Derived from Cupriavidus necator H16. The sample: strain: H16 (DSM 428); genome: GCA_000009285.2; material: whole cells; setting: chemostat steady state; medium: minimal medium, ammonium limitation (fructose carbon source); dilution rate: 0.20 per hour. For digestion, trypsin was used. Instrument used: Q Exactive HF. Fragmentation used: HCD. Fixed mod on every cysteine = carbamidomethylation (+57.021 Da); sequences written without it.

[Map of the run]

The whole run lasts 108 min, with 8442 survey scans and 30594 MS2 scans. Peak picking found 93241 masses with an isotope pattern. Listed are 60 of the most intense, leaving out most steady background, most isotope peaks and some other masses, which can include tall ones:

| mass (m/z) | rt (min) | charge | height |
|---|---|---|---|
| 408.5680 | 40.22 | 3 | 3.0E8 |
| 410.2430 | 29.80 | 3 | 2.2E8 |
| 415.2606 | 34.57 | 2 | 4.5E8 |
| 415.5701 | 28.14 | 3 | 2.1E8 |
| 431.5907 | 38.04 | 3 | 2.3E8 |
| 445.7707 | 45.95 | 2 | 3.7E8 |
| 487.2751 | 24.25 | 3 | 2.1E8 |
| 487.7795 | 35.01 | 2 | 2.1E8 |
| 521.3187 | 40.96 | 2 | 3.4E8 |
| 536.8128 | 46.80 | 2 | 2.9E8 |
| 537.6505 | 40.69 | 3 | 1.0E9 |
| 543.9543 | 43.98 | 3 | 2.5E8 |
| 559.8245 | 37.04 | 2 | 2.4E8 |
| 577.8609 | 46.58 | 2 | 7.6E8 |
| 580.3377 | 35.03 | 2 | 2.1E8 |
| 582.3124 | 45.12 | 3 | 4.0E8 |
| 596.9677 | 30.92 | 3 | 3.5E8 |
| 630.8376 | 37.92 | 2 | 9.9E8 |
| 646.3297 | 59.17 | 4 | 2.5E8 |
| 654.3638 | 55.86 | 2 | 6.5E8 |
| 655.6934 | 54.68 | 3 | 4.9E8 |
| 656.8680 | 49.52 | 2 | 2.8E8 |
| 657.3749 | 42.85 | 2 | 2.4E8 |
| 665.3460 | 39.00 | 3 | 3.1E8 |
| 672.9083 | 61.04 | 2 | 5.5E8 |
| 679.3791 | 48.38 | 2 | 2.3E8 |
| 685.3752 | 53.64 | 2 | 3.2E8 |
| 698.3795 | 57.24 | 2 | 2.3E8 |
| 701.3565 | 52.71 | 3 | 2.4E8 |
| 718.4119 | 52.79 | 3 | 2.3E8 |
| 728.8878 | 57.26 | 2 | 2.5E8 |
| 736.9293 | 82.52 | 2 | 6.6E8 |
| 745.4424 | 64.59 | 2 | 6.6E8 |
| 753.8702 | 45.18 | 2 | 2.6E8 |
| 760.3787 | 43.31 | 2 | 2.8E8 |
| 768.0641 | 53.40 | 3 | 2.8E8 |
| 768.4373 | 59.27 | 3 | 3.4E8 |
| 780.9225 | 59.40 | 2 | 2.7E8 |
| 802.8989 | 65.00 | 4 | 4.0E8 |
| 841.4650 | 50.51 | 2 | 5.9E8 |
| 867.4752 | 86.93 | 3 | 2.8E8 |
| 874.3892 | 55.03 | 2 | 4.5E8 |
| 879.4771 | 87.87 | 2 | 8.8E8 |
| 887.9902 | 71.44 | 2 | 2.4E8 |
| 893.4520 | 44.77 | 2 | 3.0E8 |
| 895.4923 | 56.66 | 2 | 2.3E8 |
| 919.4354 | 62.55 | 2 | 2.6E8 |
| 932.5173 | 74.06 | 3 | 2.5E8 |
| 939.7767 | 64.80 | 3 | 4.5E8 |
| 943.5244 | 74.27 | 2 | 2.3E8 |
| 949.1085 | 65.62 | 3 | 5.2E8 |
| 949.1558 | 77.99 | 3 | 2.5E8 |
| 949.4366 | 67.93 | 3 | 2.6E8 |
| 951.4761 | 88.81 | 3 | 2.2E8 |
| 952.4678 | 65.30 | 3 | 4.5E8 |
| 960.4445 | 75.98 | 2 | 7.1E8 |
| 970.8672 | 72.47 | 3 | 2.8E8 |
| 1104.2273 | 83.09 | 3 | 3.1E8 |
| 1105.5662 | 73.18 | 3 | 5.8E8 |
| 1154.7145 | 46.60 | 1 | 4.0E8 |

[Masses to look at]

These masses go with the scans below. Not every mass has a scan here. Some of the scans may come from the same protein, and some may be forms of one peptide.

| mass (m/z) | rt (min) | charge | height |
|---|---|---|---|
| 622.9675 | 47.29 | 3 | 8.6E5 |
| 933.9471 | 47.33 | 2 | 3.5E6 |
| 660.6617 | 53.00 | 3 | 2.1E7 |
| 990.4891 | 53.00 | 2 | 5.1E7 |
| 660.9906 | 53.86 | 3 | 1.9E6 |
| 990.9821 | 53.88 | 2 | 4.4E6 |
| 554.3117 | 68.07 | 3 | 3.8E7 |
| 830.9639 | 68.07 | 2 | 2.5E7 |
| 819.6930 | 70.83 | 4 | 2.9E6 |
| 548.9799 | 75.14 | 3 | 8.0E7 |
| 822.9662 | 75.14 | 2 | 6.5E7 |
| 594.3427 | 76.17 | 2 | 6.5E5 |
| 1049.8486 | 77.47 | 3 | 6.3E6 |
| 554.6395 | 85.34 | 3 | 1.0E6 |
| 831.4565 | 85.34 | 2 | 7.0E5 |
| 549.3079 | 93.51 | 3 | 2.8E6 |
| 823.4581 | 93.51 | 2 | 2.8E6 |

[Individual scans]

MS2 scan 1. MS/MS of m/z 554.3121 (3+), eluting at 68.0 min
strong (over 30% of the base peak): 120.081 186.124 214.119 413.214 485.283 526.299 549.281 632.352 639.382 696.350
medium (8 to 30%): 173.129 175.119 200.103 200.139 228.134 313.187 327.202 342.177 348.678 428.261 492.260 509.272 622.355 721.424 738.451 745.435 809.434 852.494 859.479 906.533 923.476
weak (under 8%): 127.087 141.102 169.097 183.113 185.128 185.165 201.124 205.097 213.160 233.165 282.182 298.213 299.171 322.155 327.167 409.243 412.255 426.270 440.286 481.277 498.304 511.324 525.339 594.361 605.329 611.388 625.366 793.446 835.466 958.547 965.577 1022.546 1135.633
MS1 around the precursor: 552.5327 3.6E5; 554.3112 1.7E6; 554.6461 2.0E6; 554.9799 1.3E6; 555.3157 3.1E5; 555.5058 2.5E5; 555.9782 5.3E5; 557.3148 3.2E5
Peak assignments:
175.119: y1 +R
322.155: y2 +M[Oxidation]
492.260: y4 +GI
549.281: y5 +G
696.350: y6 +F
348.678: y6²⁺
809.434: y7 +I
923.476: y8 +N
1022.546: y9 +V
1135.633: y10 +L
214.119: b2 +NV
342.177: b3 +Q
413.214: b4 +A
526.299: b5 +I
639.382: b6 +L
738.451: b7 +V
852.494: b8 +N
965.577: b9 +I
428.261: y4-CH4SO
485.283: y5-CH4SO
632.352: y6-CH4SO
745.435: y7-CH4SO
859.479: y8-CH4SO
958.547: y9-CH4SO
509.272: b5-NH3
622.355: b6-NH3
721.424: b7-NH3
835.466: b8-NH3
186.124: a2
498.304: a5
611.388: a6
185.128: int(AI)
185.165: int(LV-CO)
200.103: int(QA)
200.139: int(VQ-CO)
205.097: int(FG)
213.160: int(LV)
228.134: int(VQ)
298.213: int(AIL)
299.171: int(VQA)
313.187: int(QAI)
327.202: int(LVN)
412.255: int(VQAI)
426.270: int(QAIL)
440.286: int(ILVN)
120.081: imm(F)
Best candidate: NVQAILVNIFGGIM[Oxidation]R
Confidence in the match: 99%

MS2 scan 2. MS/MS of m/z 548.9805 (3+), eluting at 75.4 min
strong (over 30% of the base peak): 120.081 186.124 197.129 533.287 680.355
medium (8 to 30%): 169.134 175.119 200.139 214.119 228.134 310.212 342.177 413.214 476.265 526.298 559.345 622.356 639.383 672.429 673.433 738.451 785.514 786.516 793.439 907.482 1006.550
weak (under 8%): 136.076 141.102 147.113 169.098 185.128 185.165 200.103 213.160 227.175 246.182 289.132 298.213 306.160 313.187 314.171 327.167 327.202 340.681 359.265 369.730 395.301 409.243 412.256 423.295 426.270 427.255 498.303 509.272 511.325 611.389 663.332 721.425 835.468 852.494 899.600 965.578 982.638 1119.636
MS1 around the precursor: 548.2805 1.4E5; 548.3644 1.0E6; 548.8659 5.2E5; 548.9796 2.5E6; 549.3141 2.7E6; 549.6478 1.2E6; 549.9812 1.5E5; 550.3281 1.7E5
Relative to scan 1, this peptide measures about 15.99 Da lighter. Shared peaks include that scan's b3, b4, b5, b6, b7, b8, b9 and y1. Moved by the same mass, divided by the ion's charge: scan 1's y2 to 306.160, y4 to 476.265, y5 to 533.287, y6 to 680.355, y6²⁺ to 340.681.
Peak assignments:
175.119: y1 +R
306.160: y2 +M
476.265: y4 +GI
533.287: y5 +G
680.355: y6 +F
340.681: y6²⁺
793.439: y7 +I
907.482: y8 +N
1006.550: y9 +V
1119.636: y10 +L
214.119: b2 +NV
342.177: b3 +Q
413.214: b4 +A
526.298: b5 +I
639.383: b6 +L
738.451: b7 +V
852.494: b8 +N
965.578: b9 +I
289.132: y2-NH3
663.332: y6-NH3
509.272: b5-NH3
622.356: b6-NH3
721.425: b7-NH3
835.468: b8-NH3
186.124: a2
498.303: a5
611.389: a6
185.128: int(AI)
185.165: int(LV-CO)
200.103: int(QA)
200.139: int(VQ-CO)
213.160: int(LV)
227.175: int(IL)
228.134: int(VQ)
298.213: int(AIL)
313.187: int(QAI)
327.202: int(LVN)
412.256: int(VQAI)
426.270: int(QAIL)
120.081: imm(F)
Best candidate: NVQAILVNIFGGIMR
Confidence in the match: 99%

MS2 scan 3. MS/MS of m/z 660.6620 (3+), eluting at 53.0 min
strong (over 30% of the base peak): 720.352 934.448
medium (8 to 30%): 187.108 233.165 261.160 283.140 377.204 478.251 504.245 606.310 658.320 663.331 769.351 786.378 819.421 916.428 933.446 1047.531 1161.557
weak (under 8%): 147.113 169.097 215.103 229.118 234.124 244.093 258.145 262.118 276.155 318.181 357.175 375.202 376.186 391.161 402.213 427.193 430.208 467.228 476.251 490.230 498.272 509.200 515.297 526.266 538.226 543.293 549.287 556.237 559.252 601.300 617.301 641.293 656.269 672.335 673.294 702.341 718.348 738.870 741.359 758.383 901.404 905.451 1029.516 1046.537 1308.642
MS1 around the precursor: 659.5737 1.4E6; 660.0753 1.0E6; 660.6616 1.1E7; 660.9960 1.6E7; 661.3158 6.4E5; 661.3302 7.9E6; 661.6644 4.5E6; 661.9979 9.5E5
Peak assignments:
147.113: y1 +K
276.155: y2 +E
377.204: y3 +T
478.251: y4 +T
549.287: y5 +A
606.310: y6 +G
663.331: y7 +G
720.352: y8 +G
819.421: y9 +V
934.448: y10 +D
1047.531: y11 +L
1308.642: y13 +NF
738.870: y15²⁺ +PA
261.160: b2 +LF
318.181: b3 +G
375.202: b4 +G
504.245: b5 +E
601.300: b6 +P
672.335: b7 +A
786.378: b8 +N
933.446: b9 +F
1046.537: b10 +L
1161.557: b11 +D
258.145: y2-H2O
702.341: y8-H2O
769.351: b8-NH3
916.428: b9-NH3
233.165: a2
476.251: a5
758.383: a8
905.451: a9
169.097: int(PA)
187.108: int(DV-CO)
215.103: int(DV)
229.118: int(LD)
234.124: int(NF-CO)
244.093: int(GGE)
262.118: int(NF)
283.140: int(PAN)
376.186: int(FLD)
391.161: int(FGGE)
430.208: int(PANF)
490.230: int(NFLD)
543.293: int(PANFL)
658.320: int(PANFLD)
Best candidate: LFGGEPANFLDVGGGATTEK
Confidence in the match: 99%

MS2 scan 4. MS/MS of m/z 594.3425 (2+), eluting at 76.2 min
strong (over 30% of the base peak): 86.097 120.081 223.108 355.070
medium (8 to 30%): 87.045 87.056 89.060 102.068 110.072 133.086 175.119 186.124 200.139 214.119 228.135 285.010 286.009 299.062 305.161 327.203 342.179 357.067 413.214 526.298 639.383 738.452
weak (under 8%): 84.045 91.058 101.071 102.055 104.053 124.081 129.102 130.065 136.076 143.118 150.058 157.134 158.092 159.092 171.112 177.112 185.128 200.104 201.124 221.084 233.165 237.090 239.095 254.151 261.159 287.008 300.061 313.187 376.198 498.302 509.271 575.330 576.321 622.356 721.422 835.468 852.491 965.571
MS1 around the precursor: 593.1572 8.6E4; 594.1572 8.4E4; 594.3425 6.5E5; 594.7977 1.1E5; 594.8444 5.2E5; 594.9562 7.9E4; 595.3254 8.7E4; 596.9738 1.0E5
Relative to scan 2, this peptide measures about 457.25 Da lighter. Recurring here: that scan's b2, b3, b4, b5, b6, b7, b8 and b9. Shifted by that mass: that scan's y6 to 223.108 (y2 here).
Peak assignments:
223.108: y2 +FG
214.119: b2 +NV
342.179: b3 +Q
413.214: b4 +A
526.298: b5 +I
639.383: b6 +L
738.452: b7 +V
852.491: b8 +N
965.571: b9 +I
509.271: b5-NH3
622.356: b6-NH3
721.422: b7-NH3
835.468: b8-NH3
87.056: a1
186.124: a2
498.302: a5
157.134: int(AI-CO)
185.128: int(AI)
200.104: int(QA)
200.139: int(VQ-CO)
228.135: int(VQ)
233.165: int(IF-CO)
261.159: int(IF)
313.187: int(QAI)
327.203: int(LVN)
84.045: imm(Q-NH3)
86.097: imm(L/I)
101.071: imm(Q)
120.081: imm(F)
Best candidate: NVQAILVNIFG
Confidence in the match: 99%

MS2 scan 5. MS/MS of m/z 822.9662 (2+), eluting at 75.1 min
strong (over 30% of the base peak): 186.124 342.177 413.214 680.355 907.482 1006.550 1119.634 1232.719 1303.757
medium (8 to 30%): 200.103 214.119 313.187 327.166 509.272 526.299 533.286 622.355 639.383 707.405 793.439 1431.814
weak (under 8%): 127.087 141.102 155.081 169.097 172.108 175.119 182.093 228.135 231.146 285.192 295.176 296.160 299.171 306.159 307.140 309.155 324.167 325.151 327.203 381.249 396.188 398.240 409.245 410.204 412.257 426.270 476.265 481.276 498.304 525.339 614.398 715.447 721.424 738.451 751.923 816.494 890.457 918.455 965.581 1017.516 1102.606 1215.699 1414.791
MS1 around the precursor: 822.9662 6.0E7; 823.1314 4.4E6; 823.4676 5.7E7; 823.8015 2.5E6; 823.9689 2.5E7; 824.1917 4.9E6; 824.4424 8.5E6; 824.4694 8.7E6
The same neutral mass as scan 2, at another charge and at about the same time. Recurring here: that scan's y2, y4, y5, y6, y7, y8, y9 and y10.
Peak assignments:
175.119: y1 +R
306.159: y2 +M
476.265: y4 +GI
533.286: y5 +G
680.355: y6 +F
793.439: y7 +I
907.482: y8 +N
1006.550: y9 +V
1119.634: y10 +L
1232.719: y11 +I
1303.757: y12 +A
1431.814: y13 +Q
214.119: b2 +NV
342.177: b3 +Q
413.214: b4 +A
526.299: b5 +I
639.383: b6 +L
738.451: b7 +V
965.581: b9 +NI
890.457: y8-NH3
1102.606: y10-NH3
1215.699: y11-NH3
1414.791: y13-NH3
324.167: b3-H2O
325.151: b3-NH3
396.188: b4-NH3
509.272: b5-NH3
622.355: b6-NH3
721.424: b7-NH3
186.124: a2
498.304: a5
172.108: int(QA-CO)
200.103: int(QA)
228.135: int(VQ)
299.171: int(VQA)
313.187: int(QAI)
327.203: int(LVN)
412.257: int(VQAI)
426.270: int(QAIL)
Best candidate: NVQAILVNIFGGIMR
Confidence in the match: 99%

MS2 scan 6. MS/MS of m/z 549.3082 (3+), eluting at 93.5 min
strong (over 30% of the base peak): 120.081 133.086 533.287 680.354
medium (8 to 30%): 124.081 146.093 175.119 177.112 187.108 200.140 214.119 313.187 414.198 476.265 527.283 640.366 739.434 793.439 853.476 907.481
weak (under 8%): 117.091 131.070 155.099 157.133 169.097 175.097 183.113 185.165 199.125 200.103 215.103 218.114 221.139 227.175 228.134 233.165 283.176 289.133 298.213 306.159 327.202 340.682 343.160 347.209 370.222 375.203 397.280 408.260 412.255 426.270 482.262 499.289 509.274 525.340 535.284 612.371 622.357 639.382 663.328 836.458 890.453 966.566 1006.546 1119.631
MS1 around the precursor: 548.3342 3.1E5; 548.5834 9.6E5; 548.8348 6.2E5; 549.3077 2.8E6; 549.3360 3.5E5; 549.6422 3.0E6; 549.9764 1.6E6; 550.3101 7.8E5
Relative to scan 2, this peptide measures about 0.98 Da heavier. Shared peaks include scan 2's y4, y5, y6, y6²⁺, y7, y8, y9 and y10. Moved by the same mass: that scan's b2 to 215.103, b3 to 343.160, b4 to 414.198, b5 to 527.283, b6 to 640.366.
Peak assignments:
175.119: y1 +R
306.159: y2 +M
476.265: y4 +GI
533.287: y5 +G
680.354: y6 +F
340.682: y6²⁺
793.439: y7 +I
907.481: y8 +N
1006.546: y9 +V
1119.631: y10 +L
215.103: b2 +N[Deamidated]V
343.160: b3 +Q
414.198: b4 +A
527.283: b5 +I
640.366: b6 +L
739.434: b7 +V
853.476: b8 +N
966.566: b9 +I
289.133: y2-NH3
663.328: y6-NH3
890.453: y8-NH3
509.274: b5-H2O
622.357: b6-H2O
836.458: b8-NH3
187.108: a2
499.289: a5
612.371: a6
200.103: int(QA)
200.140: int(VQ-CO)
214.119: int(VN)
227.175: int(IL)
228.134: int(VQ)
298.213: int(AIL)
313.187: int(QAI)
327.202: int(LVN)
375.203: int(NIF)
397.280: int(AILV)
412.255: int(VQAI)
426.270: int(QAIL)
120.081: imm(F)
Best candidate: N[Deamidated]VQAILVNIFGGIMR
Confidence in the match: 98%

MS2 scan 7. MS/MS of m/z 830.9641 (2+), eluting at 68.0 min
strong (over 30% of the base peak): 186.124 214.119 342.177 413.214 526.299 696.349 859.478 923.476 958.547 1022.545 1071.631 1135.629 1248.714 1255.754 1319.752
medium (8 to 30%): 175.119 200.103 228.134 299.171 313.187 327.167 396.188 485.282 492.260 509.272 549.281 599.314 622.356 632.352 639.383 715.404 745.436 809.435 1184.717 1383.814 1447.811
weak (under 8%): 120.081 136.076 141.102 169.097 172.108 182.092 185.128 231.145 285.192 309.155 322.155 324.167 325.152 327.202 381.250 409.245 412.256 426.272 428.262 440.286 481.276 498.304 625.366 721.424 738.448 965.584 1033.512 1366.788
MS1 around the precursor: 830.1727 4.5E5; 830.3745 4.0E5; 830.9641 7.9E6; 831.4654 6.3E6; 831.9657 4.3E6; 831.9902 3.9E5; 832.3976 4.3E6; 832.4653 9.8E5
Same neutral mass as scan 1, in a different charge state and at about the same time. Shared peaks include that scan's y2, y4, y5, y6, y7, y8, y9 and y10.
Peak assignments:
175.119: y1 +R
322.155: y2 +M[Oxidation]
492.260: y4 +GI
549.281: y5 +G
696.349: y6 +F
809.435: y7 +I
923.476: y8 +N
1022.545: y9 +V
1135.629: y10 +L
1248.714: y11 +I
1319.752: y12 +A
1447.811: y13 +Q
214.119: b2 +NV
342.177: b3 +Q
413.214: b4 +A
526.299: b5 +I
639.383: b6 +L
738.448: b7 +V
965.584: b9 +NI
428.262: y4-CH4SO
485.282: y5-CH4SO
632.352: y6-CH4SO
745.436: y7-CH4SO
859.478: y8-CH4SO
958.547: y9-CH4SO
1071.631: y10-CH4SO
1184.717: y11-CH4SO
1255.754: y12-CH4SO
1383.814: y13-CH4SO
324.167: b3-H2O
325.152: b3-NH3
396.188: b4-NH3
509.272: b5-NH3
622.356: b6-NH3
721.424: b7-NH3
186.124: a2
498.304: a5
172.108: int(QA-CO)
185.128: int(AI)
200.103: int(QA)
228.134: int(VQ)
299.171: int(VQA)
313.187: int(QAI)
327.202: int(LVN)
412.256: int(VQAI)
426.272: int(QAIL)
440.286: int(ILVN)
120.081: imm(F)
Best candidate: NVQAILVNIFGGIM[Oxidation]R
Confidence in the match: 99%

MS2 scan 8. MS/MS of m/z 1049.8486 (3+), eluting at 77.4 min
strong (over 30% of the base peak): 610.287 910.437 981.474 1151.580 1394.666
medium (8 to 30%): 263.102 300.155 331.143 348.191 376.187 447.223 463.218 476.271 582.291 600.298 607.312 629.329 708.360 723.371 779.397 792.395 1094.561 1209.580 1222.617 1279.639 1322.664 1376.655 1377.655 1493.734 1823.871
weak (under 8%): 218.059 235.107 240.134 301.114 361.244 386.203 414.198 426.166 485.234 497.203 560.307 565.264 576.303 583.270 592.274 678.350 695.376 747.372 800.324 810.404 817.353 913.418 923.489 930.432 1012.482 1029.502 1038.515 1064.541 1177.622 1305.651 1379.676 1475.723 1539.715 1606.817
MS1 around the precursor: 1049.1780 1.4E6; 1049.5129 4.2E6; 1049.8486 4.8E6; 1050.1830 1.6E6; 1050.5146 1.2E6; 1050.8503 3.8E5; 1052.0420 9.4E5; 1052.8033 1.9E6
Peak assignments:
361.244: y3 +TIK
476.271: y4 +D
607.312: y5 +M
708.360: y6 +T
779.397: y7 +A
910.437: y8 +M
981.474: y9 +A
1094.561: y10 +L
1151.580: y11 +G
1222.617: y12 +A
1279.639: y13 +G
1394.666: y14 +N[Deamidated]
1493.734: y15 +V
747.372: y15²⁺
1606.817: y16 +L
1823.871: y18 +GC
263.102: b2 +FD
376.187: b3 +L
447.223: b4 +A
610.287: b5 +Y
723.371: b6 +I
810.404: b7 +S
923.489: b8 +L
1038.515: b9 +D
1209.580: b11 +GN
1322.664: b12 +I
1379.676: b13 +G
1539.715: b14 +C
1376.655: y14-H2O
1475.723: y15-H2O
592.274: b5-H2O
792.395: b7-H2O
235.107: a2
348.191: a3
582.291: a5
695.376: a6
218.059: int(GC)
300.155: int(DLA)
301.114: int(N[Deamidated]GAG)
331.143: int(IGC)
463.218: int(DLAY)
1377.655: y14-H2O 13C
Best candidate: FDLAYISLDGNIGCLVN[Deamidated]GAGLAMATMDTIK selected as M+2
Confidence in the match: 90%

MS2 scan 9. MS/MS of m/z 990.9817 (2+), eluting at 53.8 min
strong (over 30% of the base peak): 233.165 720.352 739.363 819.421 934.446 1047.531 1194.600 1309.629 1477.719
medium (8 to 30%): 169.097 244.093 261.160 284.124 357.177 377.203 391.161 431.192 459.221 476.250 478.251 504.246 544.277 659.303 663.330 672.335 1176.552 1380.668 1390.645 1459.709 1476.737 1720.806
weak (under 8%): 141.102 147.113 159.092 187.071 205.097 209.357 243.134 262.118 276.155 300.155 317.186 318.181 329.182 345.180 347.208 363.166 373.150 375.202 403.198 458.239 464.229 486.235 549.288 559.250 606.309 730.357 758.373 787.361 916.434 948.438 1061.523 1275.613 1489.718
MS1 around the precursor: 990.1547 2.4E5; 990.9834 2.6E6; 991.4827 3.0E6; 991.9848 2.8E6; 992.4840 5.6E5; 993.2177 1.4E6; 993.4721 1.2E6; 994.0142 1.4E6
Relative to scan 3, this peptide measures about 0.98 Da heavier. Recurring here: scan 3's y2, y3, y4, y5, y6, y7, y8 and y9. Shifted by that mass, divided by the ion's charge: scan 3's b8 to 787.361, y13 to 1309.629, y15²⁺ to 739.363.
Peak assignments:
147.113: y1 +K
276.155: y2 +E
377.203: y3 +T
478.251: y4 +T
549.288: y5 +A
606.309: y6 +G
663.330: y7 +G
720.352: y8 +G
819.421: y9 +V
1194.600: y12 +FLD
1309.629: y13 +N[Deamidated]
1380.668: y14 +A
1477.719: y15 +P
739.363: y15²⁺
1720.806: y18 +GGE
261.160: b2 +LF
318.181: b3 +G
375.202: b4 +G
504.246: b5 +E
672.335: b7 +PA
787.361: b8 +N[Deamidated]
1459.709: y15-H2O
730.357: y15-H2O²⁺
486.235: b5-H2O
233.165: a2
347.208: a4
476.250: a5
141.102: int(PA-CO)
169.097: int(PA)
187.071: int(GE)
205.097: int(FG)
244.093: int(GGE)
262.118: int(FGG)
284.124: int(GEP)
391.161: int(FGGE)
431.192: int(PAN[Deamidated]F)
544.277: int(PAN[Deamidated]FL)
659.303: int(PAN[Deamidated]FLD)
Best candidate: LFGGEPAN[Deamidated]FLDVGGGATTEK
Confidence in the match: 99%

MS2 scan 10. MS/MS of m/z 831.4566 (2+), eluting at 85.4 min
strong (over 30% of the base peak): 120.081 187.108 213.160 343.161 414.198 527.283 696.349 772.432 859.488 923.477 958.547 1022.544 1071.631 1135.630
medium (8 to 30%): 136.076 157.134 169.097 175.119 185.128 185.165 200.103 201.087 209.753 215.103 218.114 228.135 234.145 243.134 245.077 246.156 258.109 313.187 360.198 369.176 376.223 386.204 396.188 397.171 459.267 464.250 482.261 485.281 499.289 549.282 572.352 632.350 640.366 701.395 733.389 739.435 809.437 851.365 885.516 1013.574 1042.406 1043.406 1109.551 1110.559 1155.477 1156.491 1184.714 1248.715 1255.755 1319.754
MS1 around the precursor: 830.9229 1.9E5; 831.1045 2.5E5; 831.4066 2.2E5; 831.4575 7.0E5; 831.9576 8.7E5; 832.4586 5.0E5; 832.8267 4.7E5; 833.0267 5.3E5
Compared with scan 1, this peptide measures about 0.98 Da heavier. Shared peaks include that scan's y1, y5, y6, y7, y8, y9 and y10. Moved by the same mass: that scan's b2 to 215.103, b3 to 343.161, b4 to 414.198, b5 to 527.283, b6 to 640.366.
Peak assignments:
175.119: y1 +R
549.282: y5
696.349: y6 +F
809.437: y7 +I
923.477: y8 +N
1022.544: y9 +V
1135.630: y10 +L
1248.715: y11 +I
1319.754: y12 +A
215.103: b2 +N[Deamidated]V
343.161: b3 +Q
414.198: b4 +A
527.283: b5 +I
640.366: b6 +L
739.435: b7 +V
485.281: y5-CH4SO
632.350: y6-CH4SO
958.547: y9-CH4SO
1071.631: y10-CH4SO
1184.714: y11-CH4SO
1255.755: y12-CH4SO
396.188: b4-H2O
397.171: b4-NH3
187.108: a2
386.204: a4
499.289: a5
157.134: int(AI-CO)
185.128: int(AI)
185.165: int(LV-CO)
200.103: int(QA)
213.160: int(LV)
228.135: int(VQ)
313.187: int(QAI)
120.081: imm(F)
Best candidate: N[Deamidated]VQAILVNIFGGIM[Oxidation]R
Confidence in the match: 98%

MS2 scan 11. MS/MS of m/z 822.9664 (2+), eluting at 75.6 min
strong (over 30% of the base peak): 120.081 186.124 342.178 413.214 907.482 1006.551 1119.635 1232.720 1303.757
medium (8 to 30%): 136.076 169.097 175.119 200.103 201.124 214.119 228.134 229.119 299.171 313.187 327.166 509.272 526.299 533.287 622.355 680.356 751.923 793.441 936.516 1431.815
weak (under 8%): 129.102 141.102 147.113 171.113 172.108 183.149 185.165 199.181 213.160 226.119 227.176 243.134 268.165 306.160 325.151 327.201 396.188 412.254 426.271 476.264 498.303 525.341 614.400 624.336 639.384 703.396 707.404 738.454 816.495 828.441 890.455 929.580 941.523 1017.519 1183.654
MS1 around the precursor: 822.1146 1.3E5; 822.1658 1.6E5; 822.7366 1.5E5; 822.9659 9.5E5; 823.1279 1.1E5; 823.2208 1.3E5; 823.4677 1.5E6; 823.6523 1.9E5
The same precursor as scan 5. The peaks in common include scan 5's y6, y7, y8, y9, y10, y11, y12 and y13.
Peak assignments:
175.119: y1 +R
306.160: y2 +M
476.264: y4 +GI
533.287: y5 +G
680.356: y6 +F
793.441: y7 +I
907.482: y8 +N
1006.551: y9 +V
1119.635: y10 +L
1232.720: y11 +I
1303.757: y12 +A
1431.815: y13 +Q
214.119: b2 +NV
342.178: b3 +Q
413.214: b4 +A
526.299: b5 +I
639.384: b6 +L
738.454: b7 +V
890.455: y8-NH3
325.151: b3-NH3
396.188: b4-NH3
509.272: b5-NH3
622.355: b6-NH3
186.124: a2
498.303: a5
171.113: int(GI)
172.108: int(QA-CO)
185.165: int(LV-CO)
199.181: int(IL-CO)
200.103: int(QA)
213.160: int(LV)
227.176: int(IL)
228.134: int(VQ)
299.171: int(VQA)
313.187: int(QAI)
327.201: int(LVN)
412.254: int(VQAI)
426.271: int(QAIL)
120.081: imm(F)
Best candidate: NVQAILVNIFGGIMR
Confidence in the match: 99%

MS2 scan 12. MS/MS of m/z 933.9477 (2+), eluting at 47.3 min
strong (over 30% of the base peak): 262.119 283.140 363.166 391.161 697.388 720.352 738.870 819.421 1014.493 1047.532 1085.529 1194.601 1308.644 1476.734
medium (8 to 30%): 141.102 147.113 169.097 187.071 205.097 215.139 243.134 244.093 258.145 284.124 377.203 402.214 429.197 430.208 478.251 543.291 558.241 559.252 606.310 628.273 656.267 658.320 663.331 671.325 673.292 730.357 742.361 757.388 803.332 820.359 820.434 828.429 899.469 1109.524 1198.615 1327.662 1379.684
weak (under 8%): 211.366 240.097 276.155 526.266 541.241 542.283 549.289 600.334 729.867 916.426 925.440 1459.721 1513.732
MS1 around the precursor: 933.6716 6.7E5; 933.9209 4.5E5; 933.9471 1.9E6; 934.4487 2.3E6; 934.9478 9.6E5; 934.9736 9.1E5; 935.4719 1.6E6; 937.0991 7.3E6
Against scan 3, this peptide measures about 113.08 Da lighter. Recurring here: that scan's y5, y6, y7, y8, y9, y11, y13 and y15²⁺. Shifted by that mass: scan 3's b3 to 205.097 (b2 here), b4 to 262.119 (b3 here), b5 to 391.161 (b4 here), b7 to 559.252 (b6 here), b8 to 673.292 (b7 here).
Peak assignments:
147.113: y1 +K
276.155: y2 +E
377.203: y3 +T
478.251: y4 +T
549.289: y5 +A
606.310: y6 +G
663.331: y7 +G
720.352: y8 +G
819.421: y9 +V
1047.532: y11 +LD
1194.601: y12 +F
1308.644: y13 +N
1379.684: y14 +A
1476.734: y15 +P
738.870: y15²⁺
205.097: b2 +FG
262.119: b3 +G
391.161: b4 +E
559.252: b6 +PA
673.292: b7 +N
820.359: b8 +F
258.145: y2-H2O
729.867: y15-H2O²⁺
730.357: y15-NH3²⁺
541.241: b6-H2O
656.267: b7-NH3
803.332: b8-NH3
916.426: b9-NH3
363.166: a4
925.440: precursor-NH3²⁺
141.102: int(PA-CO)
169.097: int(PA)
187.071: int(GE)
244.093: int(GGE)
283.140: int(PAN)
284.124: int(GEP)
430.208: int(PANF)
543.291: int(PANFL)
658.320: int(PANFLD)
Best candidate: FGGEPANFLDVGGGATTEK
Confidence in the match: 99%

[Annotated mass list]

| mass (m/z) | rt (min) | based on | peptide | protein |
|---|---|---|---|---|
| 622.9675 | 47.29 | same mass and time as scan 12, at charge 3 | FGGEPANFLDVGGGATTEK | sucC |
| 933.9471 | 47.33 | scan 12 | FGGEPANFLDVGGGATTEK | sucC |
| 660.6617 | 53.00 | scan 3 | LFGGEPANFLDVGGGATTEK | sucC |
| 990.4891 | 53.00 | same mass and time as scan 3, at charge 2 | LFGGEPANFLDVGGGATTEK | sucC |
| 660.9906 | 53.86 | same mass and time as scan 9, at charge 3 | LFGGEPAN[Deamidated]FLDVGGGATTEK | sucC |
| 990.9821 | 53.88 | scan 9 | LFGGEPAN[Deamidated]FLDVGGGATTEK | sucC |
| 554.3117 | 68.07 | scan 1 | NVQAILVNIFGGIM[Oxidation]R | sucC |
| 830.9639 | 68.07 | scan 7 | NVQAILVNIFGGIM[Oxidation]R | sucC |
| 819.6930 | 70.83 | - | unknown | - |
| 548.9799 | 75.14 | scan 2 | NVQAILVNIFGGIMR | sucC |
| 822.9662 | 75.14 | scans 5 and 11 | NVQAILVNIFGGIMR | sucC |
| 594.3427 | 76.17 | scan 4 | NVQAILVNIFG | sucC |
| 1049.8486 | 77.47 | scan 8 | FDLAYISLDGNIGCLVN[Deamidated]GAGLAMATMDTIK selected as M+2 | sucC |
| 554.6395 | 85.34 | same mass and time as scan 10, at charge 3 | N[Deamidated]VQAILVNIFGGIM[Oxidation]R | sucC |
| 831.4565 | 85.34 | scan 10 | N[Deamidated]VQAILVNIFGGIM[Oxidation]R | sucC |
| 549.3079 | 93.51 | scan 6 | N[Deamidated]VQAILVNIFGGIMR | sucC |
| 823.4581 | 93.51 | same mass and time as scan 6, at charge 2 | N[Deamidated]VQAILVNIFGGIMR | sucC |

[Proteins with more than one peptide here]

- Scans 1, 2, 3, 4, 5, 6, 7, 8, 9, 10, 11 and 12: 5 peptides of Succinate--CoA ligase [ADP-forming] subunit beta (sucC, Q0KE75). These scans cover residues 248-297 and 310-324 of its 388 residues.